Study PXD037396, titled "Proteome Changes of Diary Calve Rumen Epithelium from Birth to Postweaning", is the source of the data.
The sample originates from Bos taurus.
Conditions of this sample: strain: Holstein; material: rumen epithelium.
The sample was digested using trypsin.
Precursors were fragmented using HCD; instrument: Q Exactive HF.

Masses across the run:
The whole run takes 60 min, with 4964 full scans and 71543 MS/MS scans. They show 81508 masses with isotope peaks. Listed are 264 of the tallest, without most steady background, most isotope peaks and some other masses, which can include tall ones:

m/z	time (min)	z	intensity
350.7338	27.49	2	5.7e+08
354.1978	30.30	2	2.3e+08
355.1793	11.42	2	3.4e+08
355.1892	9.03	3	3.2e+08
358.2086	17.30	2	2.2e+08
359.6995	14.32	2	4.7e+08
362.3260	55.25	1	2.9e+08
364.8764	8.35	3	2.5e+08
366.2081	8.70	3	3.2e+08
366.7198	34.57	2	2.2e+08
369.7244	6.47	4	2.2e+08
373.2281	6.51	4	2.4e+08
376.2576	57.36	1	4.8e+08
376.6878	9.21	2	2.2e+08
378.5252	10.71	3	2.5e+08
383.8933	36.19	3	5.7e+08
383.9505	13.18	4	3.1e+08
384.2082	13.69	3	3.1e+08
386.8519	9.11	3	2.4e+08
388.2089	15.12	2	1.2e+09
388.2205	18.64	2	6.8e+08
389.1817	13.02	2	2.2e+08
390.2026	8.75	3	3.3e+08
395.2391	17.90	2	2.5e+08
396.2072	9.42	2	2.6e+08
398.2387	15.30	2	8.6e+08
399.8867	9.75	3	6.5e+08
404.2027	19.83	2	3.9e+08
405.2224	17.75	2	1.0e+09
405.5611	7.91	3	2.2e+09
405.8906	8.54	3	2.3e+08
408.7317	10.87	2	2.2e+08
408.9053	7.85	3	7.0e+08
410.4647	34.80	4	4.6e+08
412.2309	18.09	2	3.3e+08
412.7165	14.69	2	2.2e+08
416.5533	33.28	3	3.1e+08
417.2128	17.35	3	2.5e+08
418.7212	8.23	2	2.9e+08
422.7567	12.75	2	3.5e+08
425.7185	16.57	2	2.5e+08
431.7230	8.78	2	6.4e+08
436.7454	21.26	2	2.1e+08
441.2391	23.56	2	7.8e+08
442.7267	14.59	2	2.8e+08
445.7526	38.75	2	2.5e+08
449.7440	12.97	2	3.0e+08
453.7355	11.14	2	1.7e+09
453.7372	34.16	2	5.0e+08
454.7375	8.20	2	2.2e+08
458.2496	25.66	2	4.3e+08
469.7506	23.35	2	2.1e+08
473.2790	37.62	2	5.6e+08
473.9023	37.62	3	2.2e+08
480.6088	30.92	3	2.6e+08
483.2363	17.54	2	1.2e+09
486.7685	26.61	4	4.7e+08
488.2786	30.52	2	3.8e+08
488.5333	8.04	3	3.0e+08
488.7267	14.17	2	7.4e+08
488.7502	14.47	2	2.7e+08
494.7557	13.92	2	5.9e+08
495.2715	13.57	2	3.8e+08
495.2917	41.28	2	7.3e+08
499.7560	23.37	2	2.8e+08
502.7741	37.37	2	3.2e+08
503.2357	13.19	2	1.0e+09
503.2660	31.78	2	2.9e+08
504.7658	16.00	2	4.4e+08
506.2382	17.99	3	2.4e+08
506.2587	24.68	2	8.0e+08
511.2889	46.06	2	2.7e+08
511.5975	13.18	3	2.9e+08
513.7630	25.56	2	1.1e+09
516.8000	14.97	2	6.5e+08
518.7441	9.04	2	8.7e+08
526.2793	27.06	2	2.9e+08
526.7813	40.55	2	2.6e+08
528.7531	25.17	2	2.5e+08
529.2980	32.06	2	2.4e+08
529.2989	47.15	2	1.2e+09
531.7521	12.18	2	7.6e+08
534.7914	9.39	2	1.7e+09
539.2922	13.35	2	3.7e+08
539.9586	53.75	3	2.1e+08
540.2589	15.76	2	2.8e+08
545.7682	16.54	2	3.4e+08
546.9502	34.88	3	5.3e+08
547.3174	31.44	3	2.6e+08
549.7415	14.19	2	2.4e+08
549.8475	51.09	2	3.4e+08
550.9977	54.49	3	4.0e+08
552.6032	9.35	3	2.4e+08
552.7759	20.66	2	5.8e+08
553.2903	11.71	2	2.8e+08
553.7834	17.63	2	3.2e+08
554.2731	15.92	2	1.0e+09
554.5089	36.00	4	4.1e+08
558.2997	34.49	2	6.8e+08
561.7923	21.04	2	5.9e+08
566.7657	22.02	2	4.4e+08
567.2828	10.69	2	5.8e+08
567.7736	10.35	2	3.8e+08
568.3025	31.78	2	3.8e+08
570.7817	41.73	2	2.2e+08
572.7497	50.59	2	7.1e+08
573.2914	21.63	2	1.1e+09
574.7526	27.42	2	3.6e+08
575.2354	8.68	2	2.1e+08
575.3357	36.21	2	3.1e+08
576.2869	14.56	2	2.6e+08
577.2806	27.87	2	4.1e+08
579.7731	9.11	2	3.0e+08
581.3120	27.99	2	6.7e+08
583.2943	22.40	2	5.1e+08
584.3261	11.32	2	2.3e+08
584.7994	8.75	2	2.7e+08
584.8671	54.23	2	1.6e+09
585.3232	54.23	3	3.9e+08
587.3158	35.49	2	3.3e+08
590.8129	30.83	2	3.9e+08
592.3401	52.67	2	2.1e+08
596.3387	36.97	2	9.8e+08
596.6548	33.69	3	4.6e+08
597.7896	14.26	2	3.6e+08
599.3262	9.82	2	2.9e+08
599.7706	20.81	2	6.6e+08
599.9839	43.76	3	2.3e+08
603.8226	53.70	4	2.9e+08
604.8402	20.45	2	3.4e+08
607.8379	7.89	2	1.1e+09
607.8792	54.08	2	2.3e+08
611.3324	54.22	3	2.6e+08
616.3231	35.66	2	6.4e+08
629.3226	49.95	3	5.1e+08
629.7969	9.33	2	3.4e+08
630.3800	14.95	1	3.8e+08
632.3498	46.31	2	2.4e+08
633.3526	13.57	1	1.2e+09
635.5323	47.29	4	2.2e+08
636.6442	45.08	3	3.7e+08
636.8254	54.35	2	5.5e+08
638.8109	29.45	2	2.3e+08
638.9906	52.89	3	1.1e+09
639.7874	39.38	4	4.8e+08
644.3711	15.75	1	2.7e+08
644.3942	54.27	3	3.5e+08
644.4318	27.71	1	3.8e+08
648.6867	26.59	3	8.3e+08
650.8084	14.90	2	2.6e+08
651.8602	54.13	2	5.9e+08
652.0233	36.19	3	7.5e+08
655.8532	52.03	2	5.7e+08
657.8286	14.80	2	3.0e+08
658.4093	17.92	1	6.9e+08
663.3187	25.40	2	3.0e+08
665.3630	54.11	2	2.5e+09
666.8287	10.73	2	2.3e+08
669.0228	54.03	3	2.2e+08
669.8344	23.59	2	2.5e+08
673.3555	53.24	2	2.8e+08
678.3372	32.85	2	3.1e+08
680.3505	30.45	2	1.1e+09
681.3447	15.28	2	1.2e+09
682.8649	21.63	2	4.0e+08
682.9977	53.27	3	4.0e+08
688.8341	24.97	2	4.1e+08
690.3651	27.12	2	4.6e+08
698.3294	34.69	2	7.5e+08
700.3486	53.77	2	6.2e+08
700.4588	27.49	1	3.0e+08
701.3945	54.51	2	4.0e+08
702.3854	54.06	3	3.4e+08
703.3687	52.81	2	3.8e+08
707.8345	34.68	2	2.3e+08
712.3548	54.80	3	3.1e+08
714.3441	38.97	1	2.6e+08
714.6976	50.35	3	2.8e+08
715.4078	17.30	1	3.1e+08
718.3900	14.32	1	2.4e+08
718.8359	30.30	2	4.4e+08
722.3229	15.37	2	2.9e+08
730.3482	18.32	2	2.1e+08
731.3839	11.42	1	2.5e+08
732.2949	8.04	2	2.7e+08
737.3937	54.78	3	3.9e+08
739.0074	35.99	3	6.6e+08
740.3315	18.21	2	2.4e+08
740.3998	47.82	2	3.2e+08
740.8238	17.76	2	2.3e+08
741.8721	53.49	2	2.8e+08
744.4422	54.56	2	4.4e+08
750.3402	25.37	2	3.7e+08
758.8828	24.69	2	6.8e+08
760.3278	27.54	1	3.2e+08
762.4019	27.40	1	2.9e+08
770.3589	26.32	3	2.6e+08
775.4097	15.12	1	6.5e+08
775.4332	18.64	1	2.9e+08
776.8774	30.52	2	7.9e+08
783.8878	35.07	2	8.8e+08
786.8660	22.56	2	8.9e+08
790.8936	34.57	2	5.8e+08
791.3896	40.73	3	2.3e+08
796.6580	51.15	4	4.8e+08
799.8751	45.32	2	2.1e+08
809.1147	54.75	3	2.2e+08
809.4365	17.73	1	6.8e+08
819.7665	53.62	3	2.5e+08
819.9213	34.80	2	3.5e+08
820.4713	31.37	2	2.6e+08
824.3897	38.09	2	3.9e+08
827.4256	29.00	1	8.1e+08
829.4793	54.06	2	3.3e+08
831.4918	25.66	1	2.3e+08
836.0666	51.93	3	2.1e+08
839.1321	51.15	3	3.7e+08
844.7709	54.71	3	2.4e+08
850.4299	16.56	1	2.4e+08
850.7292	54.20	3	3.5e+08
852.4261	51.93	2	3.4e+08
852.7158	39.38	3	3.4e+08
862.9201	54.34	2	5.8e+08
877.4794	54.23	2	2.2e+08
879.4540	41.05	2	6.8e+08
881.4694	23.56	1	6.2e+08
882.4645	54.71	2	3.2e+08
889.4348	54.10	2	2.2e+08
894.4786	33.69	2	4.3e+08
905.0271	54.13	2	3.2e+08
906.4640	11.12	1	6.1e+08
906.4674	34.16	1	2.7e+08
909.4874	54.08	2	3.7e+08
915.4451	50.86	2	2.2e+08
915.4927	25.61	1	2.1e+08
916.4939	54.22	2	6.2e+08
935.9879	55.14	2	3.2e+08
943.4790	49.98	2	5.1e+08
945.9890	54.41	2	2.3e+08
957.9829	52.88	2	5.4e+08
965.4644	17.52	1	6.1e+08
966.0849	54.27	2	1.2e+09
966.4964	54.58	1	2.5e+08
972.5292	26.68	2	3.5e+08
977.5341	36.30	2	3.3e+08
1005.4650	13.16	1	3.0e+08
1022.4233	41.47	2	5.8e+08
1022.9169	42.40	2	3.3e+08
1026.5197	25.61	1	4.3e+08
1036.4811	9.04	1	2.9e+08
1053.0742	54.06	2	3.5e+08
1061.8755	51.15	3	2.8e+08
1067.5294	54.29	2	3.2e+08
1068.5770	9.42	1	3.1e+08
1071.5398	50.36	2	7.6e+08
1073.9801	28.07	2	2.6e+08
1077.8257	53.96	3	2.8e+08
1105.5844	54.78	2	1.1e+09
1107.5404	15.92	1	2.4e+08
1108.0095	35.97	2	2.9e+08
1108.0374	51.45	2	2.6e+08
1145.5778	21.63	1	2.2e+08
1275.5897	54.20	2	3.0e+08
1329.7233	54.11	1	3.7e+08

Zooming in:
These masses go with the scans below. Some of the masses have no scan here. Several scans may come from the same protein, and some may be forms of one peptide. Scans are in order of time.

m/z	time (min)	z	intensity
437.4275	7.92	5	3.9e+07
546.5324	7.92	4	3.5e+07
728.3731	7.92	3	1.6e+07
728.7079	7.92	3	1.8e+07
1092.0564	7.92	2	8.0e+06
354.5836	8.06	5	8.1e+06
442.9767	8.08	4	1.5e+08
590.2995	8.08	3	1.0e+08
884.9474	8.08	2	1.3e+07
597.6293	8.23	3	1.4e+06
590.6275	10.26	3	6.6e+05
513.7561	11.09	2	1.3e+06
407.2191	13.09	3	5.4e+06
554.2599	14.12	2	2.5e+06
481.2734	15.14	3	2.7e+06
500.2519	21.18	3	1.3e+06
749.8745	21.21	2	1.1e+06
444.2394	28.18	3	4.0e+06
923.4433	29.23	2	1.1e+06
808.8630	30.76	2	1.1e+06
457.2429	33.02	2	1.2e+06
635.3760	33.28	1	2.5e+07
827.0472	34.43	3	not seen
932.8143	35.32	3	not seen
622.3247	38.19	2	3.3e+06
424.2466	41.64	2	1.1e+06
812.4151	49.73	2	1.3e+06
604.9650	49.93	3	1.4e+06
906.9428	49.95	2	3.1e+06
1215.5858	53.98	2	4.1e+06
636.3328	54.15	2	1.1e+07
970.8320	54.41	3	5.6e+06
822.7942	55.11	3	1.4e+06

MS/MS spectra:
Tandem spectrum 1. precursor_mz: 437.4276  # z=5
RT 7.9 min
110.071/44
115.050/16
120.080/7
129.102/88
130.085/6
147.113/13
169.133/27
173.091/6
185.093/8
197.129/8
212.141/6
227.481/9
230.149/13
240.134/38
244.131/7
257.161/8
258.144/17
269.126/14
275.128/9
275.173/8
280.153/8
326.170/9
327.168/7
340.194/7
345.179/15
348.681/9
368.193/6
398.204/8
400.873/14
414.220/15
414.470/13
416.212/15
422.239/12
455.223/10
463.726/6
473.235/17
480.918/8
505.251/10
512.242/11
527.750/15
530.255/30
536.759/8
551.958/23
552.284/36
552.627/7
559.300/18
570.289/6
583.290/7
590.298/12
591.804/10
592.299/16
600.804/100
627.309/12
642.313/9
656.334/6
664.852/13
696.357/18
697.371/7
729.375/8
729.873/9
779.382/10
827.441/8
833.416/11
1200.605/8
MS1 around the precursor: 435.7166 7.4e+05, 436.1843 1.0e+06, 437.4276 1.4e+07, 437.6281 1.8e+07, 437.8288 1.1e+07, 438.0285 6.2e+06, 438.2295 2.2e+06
Proposed peptide: GGATKDPVEKPGNVHHHFQK
Estimated probability: 99%
Protein: Serpin domain-containing protein (LOC519132, E1B8B5)
Peak labels: 600.804 -> y10++, 129.102 -> y1-H2O, 110.071 -> H immonium, 552.284 -> y9++, 530.255 -> b6, 169.133 -> PV-CO internal, 551.958 -> y14+++, 696.357 -> y5, 559.300 -> y4, 258.144 -> y2-NH3, 115.050 -> b2, 345.179 -> TKD internal, 416.212 -> ATKD internal, 400.873 -> y10+++, 269.126 -> b4-H2O, 147.113 -> y1, 230.149 -> TK internal, 664.852 -> y11++, 422.239 -> y3, 590.298 -> y15+++, 627.309 -> b7, 833.416 -> y6, 512.242 -> b6-H2O, 505.251 -> PGNVH internal, 729.873 -> y12++ isotope, 348.681 -> y5++, 642.313 -> PGNVHH internal, 326.170 -> PVE internal, 280.153 -> y4++, 1200.605 -> y10, 729.375 -> y12++, 827.441 -> y14++, 257.161 -> y2-H2O, 197.129 -> PV internal, 275.173 -> y2, 398.204 -> b5-NH3, 120.080 -> F immonium, 327.168 -> TKD-H2O internal, 244.131 -> KD internal, 212.141 -> TK-H2O internal, 130.085 -> y1-NH3, 368.193 -> PGNV internal, 173.091 -> AT internal, 656.334 -> y11-NH3++

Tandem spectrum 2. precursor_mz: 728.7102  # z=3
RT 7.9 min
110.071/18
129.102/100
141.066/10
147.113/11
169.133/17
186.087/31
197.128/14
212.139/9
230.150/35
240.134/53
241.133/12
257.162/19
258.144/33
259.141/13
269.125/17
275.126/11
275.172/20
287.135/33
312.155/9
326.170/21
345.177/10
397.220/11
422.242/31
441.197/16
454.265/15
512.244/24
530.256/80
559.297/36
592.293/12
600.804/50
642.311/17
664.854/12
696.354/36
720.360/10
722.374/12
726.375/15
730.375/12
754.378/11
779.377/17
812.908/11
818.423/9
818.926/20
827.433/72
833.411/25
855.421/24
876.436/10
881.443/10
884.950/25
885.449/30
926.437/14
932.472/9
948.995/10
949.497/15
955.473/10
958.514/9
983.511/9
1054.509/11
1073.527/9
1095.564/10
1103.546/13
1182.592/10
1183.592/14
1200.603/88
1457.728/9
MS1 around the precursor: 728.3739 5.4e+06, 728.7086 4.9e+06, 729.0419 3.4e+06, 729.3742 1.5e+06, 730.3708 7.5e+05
Proposed peptide: GGATKDPVEKPGNVHHHFQK selected as M+1
Estimated probability: 99%
Protein: Serpin domain-containing protein (LOC519132, E1B8B5)
Peak labels: 129.102 -> y1-H2O, 1200.603 -> y10, 530.256 -> b6, 827.433 -> y14++, 600.804 -> y10++, 696.354 -> y5, 559.297 -> y4, 230.150 -> TK internal, 287.135 -> b4, 258.144 -> y2-NH3, 186.087 -> b3, 422.242 -> y3, 885.449 -> y15++ isotope, 884.950 -> y15++, 833.411 -> y6, 512.244 -> b6-H2O, 855.421 -> b9, 326.170 -> PVE internal, 275.172 -> y2, 818.926 -> y14-NH3++, 257.162 -> y2-H2O, 110.071 -> H immonium, 642.311 -> PGNVHH internal, 169.133 -> PV-CO internal, 269.125 -> b4-H2O, 441.197 -> DPVE internal, 726.375 -> b8, 949.497 -> y16++ isotope, 454.265 -> PVEK internal, 197.128 -> PV internal, 1103.546 -> y9, 259.141 -> a4, 722.374 -> parent-H2O+++, 664.854 -> y11++, 592.293 -> y10-NH3++, 397.220 -> b5-H2O, 147.113 -> y1, 812.908 -> b16++, 275.126 -> HH internal, 345.177 -> TKD internal, 720.360 -> y12-H2O++, 881.443 -> b17++, 948.995 -> y16++, 876.436 -> y15-NH3++, 932.472 -> y7, 312.155 -> DPV internal, 983.511 -> b10, 1457.728 -> y12, 212.139 -> TK-H2O internal, 818.423 -> y14-H2O++

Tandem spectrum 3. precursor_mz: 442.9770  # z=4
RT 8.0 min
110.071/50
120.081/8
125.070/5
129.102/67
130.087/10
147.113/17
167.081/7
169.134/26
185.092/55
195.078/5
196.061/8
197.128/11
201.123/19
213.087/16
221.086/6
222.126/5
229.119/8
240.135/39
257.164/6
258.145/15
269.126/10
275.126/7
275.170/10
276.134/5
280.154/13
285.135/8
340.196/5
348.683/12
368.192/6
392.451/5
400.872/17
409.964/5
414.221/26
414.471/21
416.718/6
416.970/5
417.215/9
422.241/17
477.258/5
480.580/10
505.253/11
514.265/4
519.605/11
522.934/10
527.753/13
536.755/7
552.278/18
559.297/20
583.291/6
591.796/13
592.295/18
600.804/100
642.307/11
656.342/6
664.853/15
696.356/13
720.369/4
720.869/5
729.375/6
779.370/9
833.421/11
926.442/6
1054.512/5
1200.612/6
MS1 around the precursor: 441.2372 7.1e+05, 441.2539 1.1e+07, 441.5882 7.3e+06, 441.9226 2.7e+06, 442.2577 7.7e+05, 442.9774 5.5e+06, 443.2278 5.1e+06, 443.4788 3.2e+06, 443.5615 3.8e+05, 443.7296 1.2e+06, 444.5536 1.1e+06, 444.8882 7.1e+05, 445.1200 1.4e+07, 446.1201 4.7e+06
Compared with scan 1, this peptide measures about 414.22 Da lighter. Shared peaks include that scan's y5++, y6, y9++, y10, y10++, y10+++, y11++ and y12++. Moved by the same mass: that scan's b7 to 213.087 (b2 here).
Proposed peptide: DPVEKPGNVHHHFQK
Estimated probability: 99%
Protein: Serpin domain-containing protein (LOC519132, E1B8B5)
Peak labels: 600.804 -> y10++, 129.102 -> y1-H2O, 185.092 -> a2, 110.071 -> H immonium, 169.134 -> PV-CO internal, 414.221 -> y14++++, 414.471 -> y14++++ isotope, 559.297 -> y4, 201.123 -> VE-CO internal, 552.278 -> y9++, 592.295 -> y10-NH3++, 400.872 -> y10+++, 147.113 -> y1, 422.241 -> y3, 213.087 -> b2, 664.853 -> y11++, 258.145 -> y2-NH3, 280.154 -> y4++, 696.356 -> y5, 348.683 -> y5++, 519.605 -> y13+++, 197.128 -> PV internal, 642.307 -> PGNVHH internal, 833.421 -> y6, 505.253 -> PGNVH internal, 130.087 -> y1-NH3, 275.170 -> y2, 269.126 -> PGN internal, 417.215 -> y6++, 120.081 -> F immonium, 229.119 -> VE internal, 285.135 -> HF internal, 275.126 -> HH internal, 729.375 -> y12++, 656.342 -> y11-NH3++, 368.192 -> PGNV internal, 1200.612 -> y10, 720.869 -> y12-NH3++, 276.134 -> FQ internal, 195.078 -> b2-H2O, 720.369 -> y12-H2O++

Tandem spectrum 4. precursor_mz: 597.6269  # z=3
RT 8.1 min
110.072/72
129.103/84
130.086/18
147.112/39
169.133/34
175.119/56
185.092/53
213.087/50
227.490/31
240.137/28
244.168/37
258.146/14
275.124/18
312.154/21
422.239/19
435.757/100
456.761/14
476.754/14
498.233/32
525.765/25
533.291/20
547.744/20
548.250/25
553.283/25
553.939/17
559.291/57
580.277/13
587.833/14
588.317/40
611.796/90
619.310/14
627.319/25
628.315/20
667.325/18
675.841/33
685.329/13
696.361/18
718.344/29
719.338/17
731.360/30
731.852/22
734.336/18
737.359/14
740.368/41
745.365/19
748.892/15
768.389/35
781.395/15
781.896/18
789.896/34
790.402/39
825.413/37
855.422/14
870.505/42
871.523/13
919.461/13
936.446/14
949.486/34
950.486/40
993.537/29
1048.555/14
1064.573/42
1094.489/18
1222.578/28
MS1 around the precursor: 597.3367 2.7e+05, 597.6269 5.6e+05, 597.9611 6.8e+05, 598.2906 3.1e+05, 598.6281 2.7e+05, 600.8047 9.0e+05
Proposed peptide: none found

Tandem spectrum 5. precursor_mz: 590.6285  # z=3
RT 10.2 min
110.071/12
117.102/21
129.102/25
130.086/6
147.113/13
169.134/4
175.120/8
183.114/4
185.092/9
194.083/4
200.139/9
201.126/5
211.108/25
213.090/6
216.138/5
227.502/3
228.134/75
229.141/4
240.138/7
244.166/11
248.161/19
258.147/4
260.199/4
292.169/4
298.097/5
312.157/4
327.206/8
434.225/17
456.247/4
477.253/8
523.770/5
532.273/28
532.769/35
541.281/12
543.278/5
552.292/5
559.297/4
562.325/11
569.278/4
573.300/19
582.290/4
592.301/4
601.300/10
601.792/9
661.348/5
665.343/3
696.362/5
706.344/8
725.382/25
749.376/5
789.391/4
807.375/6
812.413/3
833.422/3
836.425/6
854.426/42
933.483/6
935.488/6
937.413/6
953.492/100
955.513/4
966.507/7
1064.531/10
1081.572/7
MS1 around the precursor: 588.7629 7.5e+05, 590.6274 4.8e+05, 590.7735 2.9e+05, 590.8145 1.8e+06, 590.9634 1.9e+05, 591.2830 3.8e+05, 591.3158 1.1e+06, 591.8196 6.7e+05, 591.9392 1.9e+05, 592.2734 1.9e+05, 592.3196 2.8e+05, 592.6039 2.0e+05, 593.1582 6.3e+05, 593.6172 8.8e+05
Against scan 3, this peptide measures about 0.98 Da heavier. Shared peaks include that scan's b2, y1, y4, y5 and y6. Shifted by that mass, divided by the ion's charge: that scan's y10++ to 601.300, y11++ to 665.343.
Proposed peptide: DPVEKPGN[+0.9840]VHHHFQK
Estimated probability: 60%
Protein: Serpin domain-containing protein (LOC519132, E1B8B5), if the peptide is right
Peak labels: 129.102 -> y1-H2O, 147.113 -> y1, 110.071 -> H immonium, 601.300 -> y10++, 185.092 -> a2, 706.344 -> b7-NH3, 213.090 -> b2, 130.086 -> y1-NH3, 696.362 -> y5, 552.292 -> y14+++, 559.297 -> y4, 258.147 -> y2-NH3, 312.157 -> b3, 665.343 -> y11++, 833.422 -> y6

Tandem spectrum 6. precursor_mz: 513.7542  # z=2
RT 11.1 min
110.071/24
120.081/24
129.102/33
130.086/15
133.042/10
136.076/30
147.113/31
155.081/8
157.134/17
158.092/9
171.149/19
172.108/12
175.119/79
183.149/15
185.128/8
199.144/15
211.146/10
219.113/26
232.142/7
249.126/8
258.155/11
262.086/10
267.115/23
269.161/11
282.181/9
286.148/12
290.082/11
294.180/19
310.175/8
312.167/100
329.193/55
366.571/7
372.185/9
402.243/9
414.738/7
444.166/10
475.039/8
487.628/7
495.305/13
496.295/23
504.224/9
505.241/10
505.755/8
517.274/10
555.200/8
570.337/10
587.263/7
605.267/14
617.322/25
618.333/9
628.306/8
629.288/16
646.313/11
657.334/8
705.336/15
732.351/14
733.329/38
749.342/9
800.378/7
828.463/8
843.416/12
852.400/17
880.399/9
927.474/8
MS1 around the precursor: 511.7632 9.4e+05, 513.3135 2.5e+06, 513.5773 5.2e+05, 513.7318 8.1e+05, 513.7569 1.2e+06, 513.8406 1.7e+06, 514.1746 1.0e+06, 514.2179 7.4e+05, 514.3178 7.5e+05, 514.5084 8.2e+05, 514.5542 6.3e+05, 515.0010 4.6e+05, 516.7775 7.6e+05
Proposed peptide: RSEMTQFK
Estimated probability: 98%
Protein: Sulfite oxidase, mitochondrial (SUOX, Q3MHX0)
Peak labels: 733.329 -> b6, 129.102 -> y1-H2O, 147.113 -> y1, 120.081 -> F immonium, 294.180 -> y2, 852.400 -> y7-H2O, 705.336 -> a6, 130.086 -> y1-NH3, 605.267 -> b5, 505.241 -> parent-NH3++, 504.224 -> b4, 880.399 -> b7, 587.263 -> b5-H2O

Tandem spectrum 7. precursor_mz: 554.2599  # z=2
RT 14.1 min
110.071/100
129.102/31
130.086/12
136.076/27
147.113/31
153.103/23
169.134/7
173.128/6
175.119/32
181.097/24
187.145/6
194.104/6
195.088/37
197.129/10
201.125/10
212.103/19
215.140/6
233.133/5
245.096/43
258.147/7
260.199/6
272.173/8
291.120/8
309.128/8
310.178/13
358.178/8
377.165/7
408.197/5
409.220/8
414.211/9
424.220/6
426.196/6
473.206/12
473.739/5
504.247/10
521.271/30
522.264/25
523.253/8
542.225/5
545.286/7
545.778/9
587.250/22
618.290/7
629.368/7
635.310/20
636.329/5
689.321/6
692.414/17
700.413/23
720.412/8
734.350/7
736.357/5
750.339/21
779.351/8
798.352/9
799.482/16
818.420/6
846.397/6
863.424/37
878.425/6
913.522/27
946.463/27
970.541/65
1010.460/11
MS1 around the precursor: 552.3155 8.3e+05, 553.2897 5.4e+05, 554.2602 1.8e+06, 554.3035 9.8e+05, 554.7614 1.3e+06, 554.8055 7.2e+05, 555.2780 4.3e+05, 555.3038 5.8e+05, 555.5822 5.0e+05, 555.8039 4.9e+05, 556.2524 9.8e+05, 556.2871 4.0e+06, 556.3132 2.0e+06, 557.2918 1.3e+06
Proposed peptide: PM[+15.9949]IDNPNYK
Estimated probability: 90%
Also possible: P[+15.9949]MIDNPNYK (confidence 10%)
Protein: Calnexin (CANX, A7Z066)
Peak labels for the first candidate: 245.096 -> b2, 863.424 -> y7, 129.102 -> y1-H2O, 147.113 -> y1, 521.271 -> y4, 946.463 -> y8-CH4SO, 136.076 -> Y immonium, 522.264 -> parent-CH4SO++, 181.097 -> b2-CH4SO, 587.250 -> b5, 750.339 -> y6, 635.310 -> y5, 310.178 -> y2, 130.086 -> y1-NH3, 473.206 -> b4, 1010.460 -> y8, 504.247 -> y4-NH3, 798.352 -> b7, 358.178 -> b3, 523.253 -> b5-CH4SO, 734.350 -> b7-CH4SO, 618.290 -> y5-NH3, 424.220 -> y3, 846.397 -> y7-NH3

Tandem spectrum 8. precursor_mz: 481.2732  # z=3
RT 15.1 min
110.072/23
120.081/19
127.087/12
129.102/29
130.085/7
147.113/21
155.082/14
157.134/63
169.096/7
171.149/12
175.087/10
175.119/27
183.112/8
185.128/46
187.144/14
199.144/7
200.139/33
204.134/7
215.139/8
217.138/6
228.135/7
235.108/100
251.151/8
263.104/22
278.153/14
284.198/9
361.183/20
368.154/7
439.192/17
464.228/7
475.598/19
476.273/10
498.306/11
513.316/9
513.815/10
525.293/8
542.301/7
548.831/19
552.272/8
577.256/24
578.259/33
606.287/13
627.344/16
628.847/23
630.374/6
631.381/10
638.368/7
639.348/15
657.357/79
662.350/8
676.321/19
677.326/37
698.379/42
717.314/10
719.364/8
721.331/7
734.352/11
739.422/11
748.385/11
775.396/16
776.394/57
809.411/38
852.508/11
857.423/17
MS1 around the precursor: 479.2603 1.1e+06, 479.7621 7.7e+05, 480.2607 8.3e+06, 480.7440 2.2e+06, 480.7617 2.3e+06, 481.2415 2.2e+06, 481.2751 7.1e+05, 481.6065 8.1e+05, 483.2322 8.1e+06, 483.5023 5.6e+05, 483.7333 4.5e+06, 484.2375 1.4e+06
Proposed peptide: KGC[+57.0215]AGVITLNRPR
Estimated probability: 90%
Protein: 3-hydroxyisobutyryl-CoA hydrolase, mitochondrial (HIBCH, Q2HJ73)
Peak labels: 657.357 -> y12++, 175.119 -> y1, 628.847 -> y11++, 475.598 -> parent-NH3+++, 548.831 -> y10++, 739.422 -> y6-NH3, 852.508 -> y7-NH3, 513.815 -> y9++ isotope, 513.316 -> y9++, 525.293 -> y4-NH3, 169.096 -> b2-NH3, 638.368 -> y5-NH3

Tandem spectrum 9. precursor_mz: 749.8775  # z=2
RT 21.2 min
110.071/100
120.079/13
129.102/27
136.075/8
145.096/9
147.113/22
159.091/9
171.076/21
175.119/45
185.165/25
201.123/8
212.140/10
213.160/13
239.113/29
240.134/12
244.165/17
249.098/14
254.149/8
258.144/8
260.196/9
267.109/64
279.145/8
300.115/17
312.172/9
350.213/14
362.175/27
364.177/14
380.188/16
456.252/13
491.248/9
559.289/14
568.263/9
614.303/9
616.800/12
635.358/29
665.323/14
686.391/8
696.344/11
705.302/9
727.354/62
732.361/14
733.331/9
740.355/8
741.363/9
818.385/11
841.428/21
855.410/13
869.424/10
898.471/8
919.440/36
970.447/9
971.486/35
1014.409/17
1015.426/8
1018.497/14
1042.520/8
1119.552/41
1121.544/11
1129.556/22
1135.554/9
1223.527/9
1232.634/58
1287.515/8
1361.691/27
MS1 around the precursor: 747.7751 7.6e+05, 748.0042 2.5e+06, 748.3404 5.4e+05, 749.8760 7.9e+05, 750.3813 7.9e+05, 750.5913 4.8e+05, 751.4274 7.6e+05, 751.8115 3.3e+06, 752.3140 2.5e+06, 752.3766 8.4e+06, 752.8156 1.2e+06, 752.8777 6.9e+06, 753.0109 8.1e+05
Proposed peptide: HEITVTLQC[+57.0215]AGNR
Estimated probability: 99%
Protein: Sulfite oxidase, mitochondrial (SUOX, Q3MHX0)
Peak labels: 110.071 -> H immonium, 267.109 -> b2, 1232.634 -> y11, 175.119 -> y1, 1119.552 -> y10, 919.440 -> y8, 239.113 -> a2, 1361.691 -> y12, 362.175 -> b3-H2O, 380.188 -> b3, 1018.497 -> y9, 249.098 -> b2-H2O, 818.385 -> y7, 705.302 -> y6, 1135.554 -> b10-H2O, 741.363 -> parent-NH3++, 201.123 -> TV internal

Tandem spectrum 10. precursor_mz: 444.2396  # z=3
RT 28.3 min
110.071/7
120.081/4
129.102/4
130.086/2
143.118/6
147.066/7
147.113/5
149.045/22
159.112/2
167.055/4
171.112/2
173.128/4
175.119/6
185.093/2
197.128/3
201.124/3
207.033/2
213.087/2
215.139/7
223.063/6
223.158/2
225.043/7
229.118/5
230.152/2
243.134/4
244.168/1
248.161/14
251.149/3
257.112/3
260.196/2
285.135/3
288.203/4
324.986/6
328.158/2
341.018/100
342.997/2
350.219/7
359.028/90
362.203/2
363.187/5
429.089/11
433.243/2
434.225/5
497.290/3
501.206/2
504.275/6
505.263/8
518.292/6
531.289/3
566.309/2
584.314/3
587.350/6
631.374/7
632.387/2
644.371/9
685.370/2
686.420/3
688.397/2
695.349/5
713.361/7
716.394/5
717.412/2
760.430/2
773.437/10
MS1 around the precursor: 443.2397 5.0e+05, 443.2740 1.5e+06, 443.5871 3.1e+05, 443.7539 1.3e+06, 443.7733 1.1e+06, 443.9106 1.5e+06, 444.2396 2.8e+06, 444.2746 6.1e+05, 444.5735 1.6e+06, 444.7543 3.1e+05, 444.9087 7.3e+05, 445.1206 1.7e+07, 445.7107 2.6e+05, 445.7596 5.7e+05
Proposed peptide: VLHFSEIAAN[+0.9840]TK
Estimated probability: 98%
Protein: Serpin domain-containing protein (LOC519132, E1B8B5)
Peak labels: 248.161 -> y2, 505.263 -> y5, 110.071 -> H immonium, 350.219 -> b3, 713.361 -> b6, 695.349 -> b6-H2O, 147.113 -> y1, 434.225 -> y4, 363.187 -> y3, 129.102 -> y1-H2O, 120.081 -> F immonium, 497.290 -> b4, 584.314 -> b5, 566.309 -> b5-H2O, 685.370 -> a6, 230.152 -> y2-H2O, 130.086 -> y1-NH3

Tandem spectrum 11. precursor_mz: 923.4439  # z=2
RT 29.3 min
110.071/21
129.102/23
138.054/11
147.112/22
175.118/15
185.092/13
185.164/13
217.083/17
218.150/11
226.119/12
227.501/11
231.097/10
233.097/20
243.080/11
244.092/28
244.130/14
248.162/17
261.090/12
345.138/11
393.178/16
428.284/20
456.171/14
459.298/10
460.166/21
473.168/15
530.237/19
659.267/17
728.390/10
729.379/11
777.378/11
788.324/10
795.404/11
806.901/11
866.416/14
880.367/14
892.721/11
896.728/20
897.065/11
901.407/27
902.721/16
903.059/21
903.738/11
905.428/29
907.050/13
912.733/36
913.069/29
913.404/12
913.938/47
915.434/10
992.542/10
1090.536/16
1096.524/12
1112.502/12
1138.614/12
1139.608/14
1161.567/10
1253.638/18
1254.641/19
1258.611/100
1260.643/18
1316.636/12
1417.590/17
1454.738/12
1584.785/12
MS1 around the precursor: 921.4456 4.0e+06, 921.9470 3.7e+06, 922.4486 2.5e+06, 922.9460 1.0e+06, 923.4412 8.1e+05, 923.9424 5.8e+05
Proposed peptide: TDQDKPFILEEHMDK
Estimated probability: 99%
Protein: 3-hydroxyisobutyryl-CoA hydrolase, mitochondrial (HIBCH, Q2HJ73)
Peak labels: 1258.611 -> y10, 901.407 -> y7, 129.102 -> y1-H2O, 147.112 -> y1, 110.071 -> H immonium, 460.166 -> b4, 530.237 -> y4, 217.083 -> b2, 393.178 -> y3, 244.130 -> y2-H2O, 1316.636 -> b11, 729.379 -> PFILEE internal, 345.138 -> b3, 1161.567 -> y9, 788.324 -> y6

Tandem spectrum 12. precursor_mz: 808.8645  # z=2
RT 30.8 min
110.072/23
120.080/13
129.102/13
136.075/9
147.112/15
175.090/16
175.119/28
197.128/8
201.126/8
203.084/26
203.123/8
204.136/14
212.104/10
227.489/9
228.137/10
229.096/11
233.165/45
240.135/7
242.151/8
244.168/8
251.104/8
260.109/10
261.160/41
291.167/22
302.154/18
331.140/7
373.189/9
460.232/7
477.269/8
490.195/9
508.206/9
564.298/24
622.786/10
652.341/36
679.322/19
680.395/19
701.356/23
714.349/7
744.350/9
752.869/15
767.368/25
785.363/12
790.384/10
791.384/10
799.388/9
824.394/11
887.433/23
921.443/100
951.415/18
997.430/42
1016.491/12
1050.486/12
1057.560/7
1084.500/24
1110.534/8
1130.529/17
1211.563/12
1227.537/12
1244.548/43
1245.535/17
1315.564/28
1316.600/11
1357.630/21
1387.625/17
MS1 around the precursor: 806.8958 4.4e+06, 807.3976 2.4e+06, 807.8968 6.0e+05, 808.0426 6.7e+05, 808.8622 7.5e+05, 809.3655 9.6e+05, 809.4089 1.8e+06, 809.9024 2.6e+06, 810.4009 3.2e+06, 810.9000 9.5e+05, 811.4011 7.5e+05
Proposed peptide: AMVAC[+57.0215]YPGN[+0.9840]GTGYVR
Estimated probability: 99%
Protein: hypoxia-inducible factor-proline dioxygenase (EGLN1, A0A3Q1M2B6)
Peak labels: 921.443 -> y9, 1244.548 -> y11, 652.341 -> y6, 175.119 -> y1, 1315.564 -> y12, 203.084 -> b2, 767.368 -> y7, 1084.500 -> y10, 302.154 -> b3, 175.090 -> a2, 824.394 -> y8, 373.189 -> b4, 136.075 -> Y immonium

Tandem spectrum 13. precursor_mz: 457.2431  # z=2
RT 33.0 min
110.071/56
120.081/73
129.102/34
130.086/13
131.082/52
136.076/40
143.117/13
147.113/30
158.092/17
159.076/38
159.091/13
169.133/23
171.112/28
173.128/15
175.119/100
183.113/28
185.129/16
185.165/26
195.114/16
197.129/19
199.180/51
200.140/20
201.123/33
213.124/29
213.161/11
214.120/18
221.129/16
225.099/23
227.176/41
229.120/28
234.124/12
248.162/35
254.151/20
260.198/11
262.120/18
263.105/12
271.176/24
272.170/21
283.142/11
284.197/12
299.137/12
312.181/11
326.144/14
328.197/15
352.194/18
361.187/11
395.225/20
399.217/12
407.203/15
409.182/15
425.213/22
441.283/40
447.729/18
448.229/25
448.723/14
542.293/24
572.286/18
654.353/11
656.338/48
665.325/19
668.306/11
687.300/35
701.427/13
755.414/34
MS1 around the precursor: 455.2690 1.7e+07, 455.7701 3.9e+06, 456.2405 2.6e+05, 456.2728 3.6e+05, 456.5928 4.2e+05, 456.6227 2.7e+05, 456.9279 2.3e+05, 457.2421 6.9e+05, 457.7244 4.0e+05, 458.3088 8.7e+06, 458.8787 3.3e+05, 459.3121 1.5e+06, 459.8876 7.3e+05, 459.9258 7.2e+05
Proposed peptide: SAVNFFTK
Estimated probability: 99%
Protein: Cytochrome P450 3A (CYP3A74, A0A3Q1LK48)
Peak labels: 120.081 -> F immonium, 131.082 -> a2, 656.338 -> y5, 159.076 -> b2, 248.162 -> y2, 129.102 -> y1-H2O, 755.414 -> y6, 147.113 -> y1, 448.229 -> parent-H2O++, 542.293 -> y4, 395.225 -> y3, 448.723 -> parent-NH3++, 130.086 -> y1-NH3, 361.187 -> VNF internal

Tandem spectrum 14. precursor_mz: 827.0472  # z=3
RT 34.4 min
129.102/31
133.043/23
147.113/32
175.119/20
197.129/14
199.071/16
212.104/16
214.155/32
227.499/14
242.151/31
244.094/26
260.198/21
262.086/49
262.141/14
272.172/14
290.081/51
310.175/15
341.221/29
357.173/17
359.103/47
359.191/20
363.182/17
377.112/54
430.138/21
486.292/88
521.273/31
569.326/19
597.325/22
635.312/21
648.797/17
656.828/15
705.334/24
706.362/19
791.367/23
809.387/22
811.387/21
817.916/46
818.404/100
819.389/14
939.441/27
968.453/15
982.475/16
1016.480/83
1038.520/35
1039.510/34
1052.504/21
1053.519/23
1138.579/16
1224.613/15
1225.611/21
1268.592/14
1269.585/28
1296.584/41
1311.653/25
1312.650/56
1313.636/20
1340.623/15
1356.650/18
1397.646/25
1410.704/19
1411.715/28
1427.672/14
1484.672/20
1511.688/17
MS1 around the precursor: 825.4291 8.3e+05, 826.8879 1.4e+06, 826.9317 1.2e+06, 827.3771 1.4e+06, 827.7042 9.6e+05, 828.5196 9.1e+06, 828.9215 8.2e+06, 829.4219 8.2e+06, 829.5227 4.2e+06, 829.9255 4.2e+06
Compared with scan 7, the neutral mass is about 1371.61 Da heavier. Shared peaks include scan 7's y1, y2, y4 and y5.
Proposed peptide: C[+57.0215]ESAPGC[+57.0215]GVWQRPMIDNPNYK
Estimated probability: 90%
Protein: Calnexin (CANX, A7Z066)
Peak labels: 1016.480 -> y17++, 377.112 -> b3, 290.081 -> b2, 262.086 -> a2, 359.103 -> b3-H2O, 147.113 -> y1, 129.102 -> y1-H2O, 521.273 -> y4, 939.441 -> y15++, 133.043 -> a1, 635.312 -> y5, 430.138 -> b4-H2O, 310.175 -> y2
Further peaks fit a co-eluting peptide: QLVSSVVQHELC[+57.0215]PR, 2+, precursor 826.42. Ions: 175.119 -> y1, 242.151 -> b2, 272.172 -> y2, 811.387 -> y6, 1038.520 -> y8, 1224.613 -> y10, 1311.653 -> y11

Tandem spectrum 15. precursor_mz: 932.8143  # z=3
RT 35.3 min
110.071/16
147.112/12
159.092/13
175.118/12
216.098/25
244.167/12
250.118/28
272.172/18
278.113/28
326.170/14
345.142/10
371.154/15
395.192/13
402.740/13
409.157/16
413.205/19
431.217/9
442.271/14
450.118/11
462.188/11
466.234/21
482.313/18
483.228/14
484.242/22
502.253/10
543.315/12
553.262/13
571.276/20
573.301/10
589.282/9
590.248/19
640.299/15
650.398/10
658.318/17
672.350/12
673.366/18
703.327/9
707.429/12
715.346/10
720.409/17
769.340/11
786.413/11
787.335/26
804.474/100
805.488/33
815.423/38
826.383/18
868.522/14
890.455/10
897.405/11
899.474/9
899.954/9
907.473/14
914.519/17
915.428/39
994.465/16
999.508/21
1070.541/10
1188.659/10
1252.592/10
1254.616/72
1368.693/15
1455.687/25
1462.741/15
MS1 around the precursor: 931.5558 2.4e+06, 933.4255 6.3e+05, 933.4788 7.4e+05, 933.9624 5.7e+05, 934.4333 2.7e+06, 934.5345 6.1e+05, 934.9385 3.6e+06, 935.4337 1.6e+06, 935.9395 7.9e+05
Proposed peptide: LVC[+57.0215]QVGENVPAPGTGEQQQPGPAPLPR
Estimated probability: 90%
Protein: hypoxia-inducible factor-proline dioxygenase (EGLN1, A0A3Q1M2B6)
Peak labels: 804.474 -> y8, 815.423 -> y16++, 216.098 -> GTG internal, 999.508 -> b9, 272.172 -> y2, 482.313 -> y4, 402.740 -> y8++, 175.118 -> y1, 707.429 -> y7, 769.340 -> b7-NH3, 1070.541 -> y21++, 890.455 -> y18-H2O++, 345.142 -> GTGE internal, 650.398 -> y6, 1188.659 -> y11, 899.474 -> y18++

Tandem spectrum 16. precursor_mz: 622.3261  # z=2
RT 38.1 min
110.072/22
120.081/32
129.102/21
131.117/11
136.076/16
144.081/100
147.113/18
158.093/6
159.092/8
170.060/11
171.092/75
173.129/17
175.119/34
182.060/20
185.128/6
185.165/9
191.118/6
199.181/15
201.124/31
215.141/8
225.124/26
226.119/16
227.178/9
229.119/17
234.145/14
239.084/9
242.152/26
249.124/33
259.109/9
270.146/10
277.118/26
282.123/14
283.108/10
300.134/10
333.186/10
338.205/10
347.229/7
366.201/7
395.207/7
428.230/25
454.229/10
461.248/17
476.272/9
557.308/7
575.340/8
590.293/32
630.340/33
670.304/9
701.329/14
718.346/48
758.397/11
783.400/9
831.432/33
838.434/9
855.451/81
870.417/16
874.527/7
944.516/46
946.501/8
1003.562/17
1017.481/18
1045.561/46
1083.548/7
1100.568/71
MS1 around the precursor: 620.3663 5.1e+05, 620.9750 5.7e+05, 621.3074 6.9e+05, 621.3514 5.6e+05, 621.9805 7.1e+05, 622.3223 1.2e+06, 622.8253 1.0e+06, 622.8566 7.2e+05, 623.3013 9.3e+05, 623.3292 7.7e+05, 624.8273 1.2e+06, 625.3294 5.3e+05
Proposed peptide: [+26.0157]-WSLLQEQGTR
Estimated probability: 85%
Protein: Keratin, type II cytoskeletal 75 (KRT75, Q08D91) (or a close relative)
Peak labels: 718.346 -> y6, 944.516 -> y8, 175.119 -> y1, 831.432 -> y7, 590.293 -> y5, 461.248 -> y4, 282.123 -> b2-H2O, 701.329 -> y6-NH3, 300.134 -> b2, 333.186 -> y3, 783.400 -> b6, 159.092 -> W immonium, 395.207 -> b3-H2O, 158.093 -> y1-NH3

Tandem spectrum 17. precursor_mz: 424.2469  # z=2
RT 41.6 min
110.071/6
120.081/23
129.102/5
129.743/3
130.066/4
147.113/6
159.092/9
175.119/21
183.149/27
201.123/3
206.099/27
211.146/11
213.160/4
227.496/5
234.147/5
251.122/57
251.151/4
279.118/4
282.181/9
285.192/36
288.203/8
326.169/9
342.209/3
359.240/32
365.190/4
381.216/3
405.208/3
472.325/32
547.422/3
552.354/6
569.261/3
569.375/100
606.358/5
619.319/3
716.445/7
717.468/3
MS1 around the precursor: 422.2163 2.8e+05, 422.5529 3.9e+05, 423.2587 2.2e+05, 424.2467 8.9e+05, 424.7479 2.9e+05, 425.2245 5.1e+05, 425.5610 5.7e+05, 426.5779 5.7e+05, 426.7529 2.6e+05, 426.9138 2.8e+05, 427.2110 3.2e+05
Proposed peptide: MFPIAIR
Estimated probability: 99%
Protein: Cytochrome P450 3A (CYP3A74, A0A3Q1LK48)
Peak labels: 569.375 -> y5, 251.122 -> a2, 285.192 -> y5++, 472.325 -> y4, 359.240 -> y3, 120.081 -> F immonium, 175.119 -> y1, 282.181 -> PIA internal, 288.203 -> y2, 716.445 -> y6, 552.354 -> y5-NH3, 279.118 -> b2

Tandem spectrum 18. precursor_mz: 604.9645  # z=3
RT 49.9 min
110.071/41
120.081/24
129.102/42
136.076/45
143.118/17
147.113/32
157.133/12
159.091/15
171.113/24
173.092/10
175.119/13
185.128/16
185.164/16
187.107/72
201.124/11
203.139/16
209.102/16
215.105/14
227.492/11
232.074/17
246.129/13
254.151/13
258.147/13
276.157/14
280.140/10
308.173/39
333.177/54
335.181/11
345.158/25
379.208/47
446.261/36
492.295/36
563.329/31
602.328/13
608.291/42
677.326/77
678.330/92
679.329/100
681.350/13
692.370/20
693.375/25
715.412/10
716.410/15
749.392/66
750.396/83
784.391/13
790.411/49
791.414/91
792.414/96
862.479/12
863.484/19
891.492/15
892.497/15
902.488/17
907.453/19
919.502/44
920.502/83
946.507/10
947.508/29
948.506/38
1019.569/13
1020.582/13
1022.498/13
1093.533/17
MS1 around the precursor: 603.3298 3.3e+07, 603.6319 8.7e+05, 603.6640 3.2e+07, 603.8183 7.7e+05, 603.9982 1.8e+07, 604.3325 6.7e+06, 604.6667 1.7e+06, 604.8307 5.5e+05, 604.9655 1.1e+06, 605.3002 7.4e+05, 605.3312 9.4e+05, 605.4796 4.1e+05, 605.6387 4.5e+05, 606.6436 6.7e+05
Proposed peptide: DVYTAGIATHFVDFEK
Estimated probability: 90%
Protein: 3-hydroxyisobutyryl-CoA hydrolase, mitochondrial (HIBCH, Q2HJ73)
Peak labels: 187.107 -> a2, 136.076 -> Y immonium, 129.102 -> y1-H2O, 110.071 -> H immonium, 147.113 -> y1, 120.081 -> F immonium, 1093.533 -> y9, 276.157 -> y2, 215.105 -> b2, 784.391 -> y6, 258.147 -> y2-H2O, 1022.498 -> y8

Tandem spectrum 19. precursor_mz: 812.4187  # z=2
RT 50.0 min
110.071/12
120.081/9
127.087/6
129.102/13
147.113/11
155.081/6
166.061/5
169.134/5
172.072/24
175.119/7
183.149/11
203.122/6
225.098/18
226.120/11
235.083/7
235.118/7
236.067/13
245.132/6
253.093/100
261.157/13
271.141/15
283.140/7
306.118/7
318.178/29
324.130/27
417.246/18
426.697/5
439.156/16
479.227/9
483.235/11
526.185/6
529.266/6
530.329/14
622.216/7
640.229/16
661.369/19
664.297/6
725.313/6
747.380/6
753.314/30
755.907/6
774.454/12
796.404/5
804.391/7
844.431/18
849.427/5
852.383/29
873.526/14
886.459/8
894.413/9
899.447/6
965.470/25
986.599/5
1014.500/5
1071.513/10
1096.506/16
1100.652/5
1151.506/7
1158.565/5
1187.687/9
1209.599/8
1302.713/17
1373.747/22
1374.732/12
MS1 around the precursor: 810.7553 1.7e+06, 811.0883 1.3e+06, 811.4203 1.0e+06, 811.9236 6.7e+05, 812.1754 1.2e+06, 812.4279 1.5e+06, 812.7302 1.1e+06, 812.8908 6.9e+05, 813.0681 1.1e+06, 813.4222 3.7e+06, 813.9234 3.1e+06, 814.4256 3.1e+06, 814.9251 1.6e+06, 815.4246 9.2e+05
Proposed peptide: unidentified

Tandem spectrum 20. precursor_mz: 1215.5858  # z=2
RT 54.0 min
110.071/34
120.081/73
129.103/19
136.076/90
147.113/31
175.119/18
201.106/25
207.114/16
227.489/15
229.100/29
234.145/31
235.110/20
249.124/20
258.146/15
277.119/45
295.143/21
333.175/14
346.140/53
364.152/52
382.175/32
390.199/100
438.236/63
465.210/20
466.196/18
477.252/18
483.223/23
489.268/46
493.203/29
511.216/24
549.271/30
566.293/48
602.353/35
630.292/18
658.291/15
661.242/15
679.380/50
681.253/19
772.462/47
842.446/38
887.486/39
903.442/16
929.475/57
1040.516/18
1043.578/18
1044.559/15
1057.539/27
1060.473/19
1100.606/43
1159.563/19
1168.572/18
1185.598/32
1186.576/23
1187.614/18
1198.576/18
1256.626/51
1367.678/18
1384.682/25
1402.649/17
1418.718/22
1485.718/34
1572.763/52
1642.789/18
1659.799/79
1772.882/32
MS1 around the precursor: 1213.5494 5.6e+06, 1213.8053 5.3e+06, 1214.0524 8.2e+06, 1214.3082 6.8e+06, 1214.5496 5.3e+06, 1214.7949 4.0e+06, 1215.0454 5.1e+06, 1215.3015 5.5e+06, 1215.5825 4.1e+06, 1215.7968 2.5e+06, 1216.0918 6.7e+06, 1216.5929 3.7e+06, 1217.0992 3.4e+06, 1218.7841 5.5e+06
Proposed peptide: VDVSLDGGLTWQVAELEGEEQR
Estimated probability: 60%
Also possible: DALRNSGGDGLGQM[+15.9949]SLEFYQKK (confidence 10%)
Protein: Sulfite oxidase, mitochondrial (SUOX, Q3MHX0), if the peptide is right
Peak labels for the first candidate: 1060.473 -> y9, 1159.563 -> y10, 175.119 -> y1

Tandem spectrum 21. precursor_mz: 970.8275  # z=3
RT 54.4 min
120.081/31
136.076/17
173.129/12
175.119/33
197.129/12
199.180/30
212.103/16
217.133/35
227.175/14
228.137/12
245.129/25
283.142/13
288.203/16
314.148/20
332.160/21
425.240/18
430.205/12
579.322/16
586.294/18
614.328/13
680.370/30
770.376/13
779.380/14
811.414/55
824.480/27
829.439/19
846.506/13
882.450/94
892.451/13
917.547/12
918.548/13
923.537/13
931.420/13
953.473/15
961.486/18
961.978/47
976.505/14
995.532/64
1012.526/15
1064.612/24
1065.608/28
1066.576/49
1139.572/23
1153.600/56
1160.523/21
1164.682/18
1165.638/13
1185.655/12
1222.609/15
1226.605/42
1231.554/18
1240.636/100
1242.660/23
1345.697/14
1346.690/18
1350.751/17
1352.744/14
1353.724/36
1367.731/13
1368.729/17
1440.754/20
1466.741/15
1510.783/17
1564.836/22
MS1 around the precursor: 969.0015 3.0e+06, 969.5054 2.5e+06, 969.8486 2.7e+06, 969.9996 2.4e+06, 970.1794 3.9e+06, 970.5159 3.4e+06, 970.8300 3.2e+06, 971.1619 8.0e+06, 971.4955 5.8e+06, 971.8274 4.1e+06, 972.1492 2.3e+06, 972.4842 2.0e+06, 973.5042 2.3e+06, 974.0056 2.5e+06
Proposed peptide: KSEKENIFYSPFSISSALAMTYLGAR
Estimated probability: 99%
Protein: Serpin domain-containing protein (LOC519132, E1B8B5)
Peak labels: 1240.636 -> y12, 882.450 -> y8, 995.532 -> y9, 1153.600 -> y11, 811.414 -> y7, 1066.576 -> y10, 1226.605 -> b10, 1353.724 -> y13, 217.133 -> PF-CO internal, 175.119 -> y1, 120.081 -> F immonium, 680.370 -> y6, 245.129 -> PF internal, 1139.572 -> b9, 332.160 -> SPF internal, 314.148 -> SPF-H2O internal, 1440.754 -> y14, 829.439 -> b7, 136.076 -> Y immonium, 579.322 -> y5, 976.505 -> b8, 779.380 -> b13++, 770.376 -> b13-H2O++, 228.137 -> b4-H2O++

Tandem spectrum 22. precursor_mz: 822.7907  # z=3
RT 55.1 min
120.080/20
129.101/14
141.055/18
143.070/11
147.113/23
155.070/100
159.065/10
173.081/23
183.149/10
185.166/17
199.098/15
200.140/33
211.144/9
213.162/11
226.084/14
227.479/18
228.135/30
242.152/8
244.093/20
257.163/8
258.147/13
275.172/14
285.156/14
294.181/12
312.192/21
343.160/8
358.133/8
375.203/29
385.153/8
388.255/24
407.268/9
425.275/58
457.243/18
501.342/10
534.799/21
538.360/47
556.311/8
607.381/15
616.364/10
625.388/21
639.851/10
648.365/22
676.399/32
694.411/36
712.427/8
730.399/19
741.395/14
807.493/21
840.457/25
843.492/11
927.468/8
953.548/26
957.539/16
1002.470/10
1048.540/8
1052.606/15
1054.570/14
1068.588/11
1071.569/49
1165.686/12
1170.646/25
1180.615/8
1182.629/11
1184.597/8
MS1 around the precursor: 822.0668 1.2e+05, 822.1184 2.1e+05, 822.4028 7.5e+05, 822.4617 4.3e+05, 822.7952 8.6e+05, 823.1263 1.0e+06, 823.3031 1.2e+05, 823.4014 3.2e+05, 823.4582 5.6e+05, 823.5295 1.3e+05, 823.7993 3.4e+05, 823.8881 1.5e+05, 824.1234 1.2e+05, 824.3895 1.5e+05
Proposed peptide: NLFPQNSLNSSVLVLVNAVYFK
Estimated probability: 90%
Protein: Serpin domain-containing protein (LOC519132, E1B8B5)
Peak labels: 200.140 -> a2, 676.399 -> y12++, 228.135 -> b2, 375.203 -> b3, 953.548 -> y8, 840.457 -> y7, 147.113 -> y1, 120.080 -> F immonium, 457.243 -> y3, 1052.606 -> y9, 129.101 -> y1-H2O, 285.156 -> VNA internal, 741.395 -> y6, 1165.686 -> y10, 294.181 -> y2, 556.311 -> y4

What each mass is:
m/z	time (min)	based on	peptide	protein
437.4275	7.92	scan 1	GGATKDPVEKPGNVHHHFQK	Serpin domain-containing protein (E1B8B5)
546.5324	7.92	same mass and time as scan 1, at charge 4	GGATKDPVEKPGNVHHHFQK	Serpin domain-containing protein (E1B8B5)
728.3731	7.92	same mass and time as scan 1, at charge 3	GGATKDPVEKPGNVHHHFQK	Serpin domain-containing protein (E1B8B5)
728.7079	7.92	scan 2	GGATKDPVEKPGNVHHHFQK selected as M+1	Serpin domain-containing protein (E1B8B5)
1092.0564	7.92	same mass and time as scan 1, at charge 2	GGATKDPVEKPGNVHHHFQK	Serpin domain-containing protein (E1B8B5)
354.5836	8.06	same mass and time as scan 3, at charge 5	DPVEKPGNVHHHFQK	Serpin domain-containing protein (E1B8B5)
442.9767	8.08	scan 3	DPVEKPGNVHHHFQK	Serpin domain-containing protein (E1B8B5)
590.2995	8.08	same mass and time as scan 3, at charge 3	DPVEKPGNVHHHFQK	Serpin domain-containing protein (E1B8B5)
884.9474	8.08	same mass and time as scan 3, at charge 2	DPVEKPGNVHHHFQK	Serpin domain-containing protein (E1B8B5)
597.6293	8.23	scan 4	unknown	-
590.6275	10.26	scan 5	DPVEKPGN[+0.9840]VHHHFQK (uncertain)	Serpin domain-containing protein (E1B8B5), if the peptide is right
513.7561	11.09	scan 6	RSEMTQFK	SUOX
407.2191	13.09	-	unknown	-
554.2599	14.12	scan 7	PM[+15.9949]IDNPNYK (site uncertain)	CANX
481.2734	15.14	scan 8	KGC[+57.0215]AGVITLNRPR	HIBCH
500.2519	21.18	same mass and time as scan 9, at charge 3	HEITVTLQC[+57.0215]AGNR	SUOX
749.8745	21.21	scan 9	HEITVTLQC[+57.0215]AGNR	SUOX
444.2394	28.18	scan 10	VLHFSEIAAN[+0.9840]TK	Serpin domain-containing protein (E1B8B5)
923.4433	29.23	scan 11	TDQDKPFILEEHMDK	HIBCH
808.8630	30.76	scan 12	AMVAC[+57.0215]YPGN[+0.9840]GTGYVR	EGLN1
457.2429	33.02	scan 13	SAVNFFTK	CYP3A74
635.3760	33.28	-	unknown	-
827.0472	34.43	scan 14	C[+57.0215]ESAPGC[+57.0215]GVWQRPMIDNPNYK	CANX
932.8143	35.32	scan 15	LVC[+57.0215]QVGENVPAPGTGEQQQPGPAPLPR	EGLN1
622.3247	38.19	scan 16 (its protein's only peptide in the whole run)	[+26.0157]-WSLLQEQGTR	KRT75 (or a close relative) (rests on one peptide)
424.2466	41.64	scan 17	MFPIAIR	CYP3A74
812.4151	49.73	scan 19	unknown	-
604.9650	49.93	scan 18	DVYTAGIATHFVDFEK	HIBCH
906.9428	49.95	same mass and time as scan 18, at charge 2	DVYTAGIATHFVDFEK	HIBCH
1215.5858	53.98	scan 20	VDVSLDGGLTWQVAELEGEEQR (uncertain)	SUOX, if the peptide is right
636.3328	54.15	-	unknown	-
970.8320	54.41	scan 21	KSEKENIFYSPFSISSALAMTYLGAR	Serpin domain-containing protein (E1B8B5)
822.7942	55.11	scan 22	NLFPQNSLNSSVLVLVNAVYFK	Serpin domain-containing protein (E1B8B5)

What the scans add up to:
- Scans 1, 2, 3, 10, 21 and 22: 5 peptides of Serpin domain-containing protein (LOC519132, E1B8B5). These scans cover residues 21-46, 56-87 and 161-182 of its 389 residues. Scan 5 may belong here too.
- Scans 6 and 9: 2 peptides of Sulfite oxidase, mitochondrial (SUOX, Q3MHX0). These scans cover residues 258-278 of its 547 residues. Scan 20 may belong here too.
- Scans 7 and 14: 2 peptides of Calnexin (CANX, A7Z066). These scans cover residues 361-381 of its 593 residues.
- Scans 8, 11 and 18: 3 peptides of 3-hydroxyisobutyryl-CoA hydrolase, mitochondrial (HIBCH, Q2HJ73). These scans cover residues 43-55, 206-221 and 253-267 of its 386 residues.
- Scans 12 and 15: 2 peptides of hypoxia-inducible factor-proline dioxygenase (EGLN1, A0A3Q1M2B6). These scans cover residues 56-82 and 292-306 of its 420 residues.
- Scans 13 and 17: 2 peptides of Cytochrome P450 3A (CYP3A74, A0A3Q1LK48). These scans cover residues 244-251 and 366-372 of its 503 residues.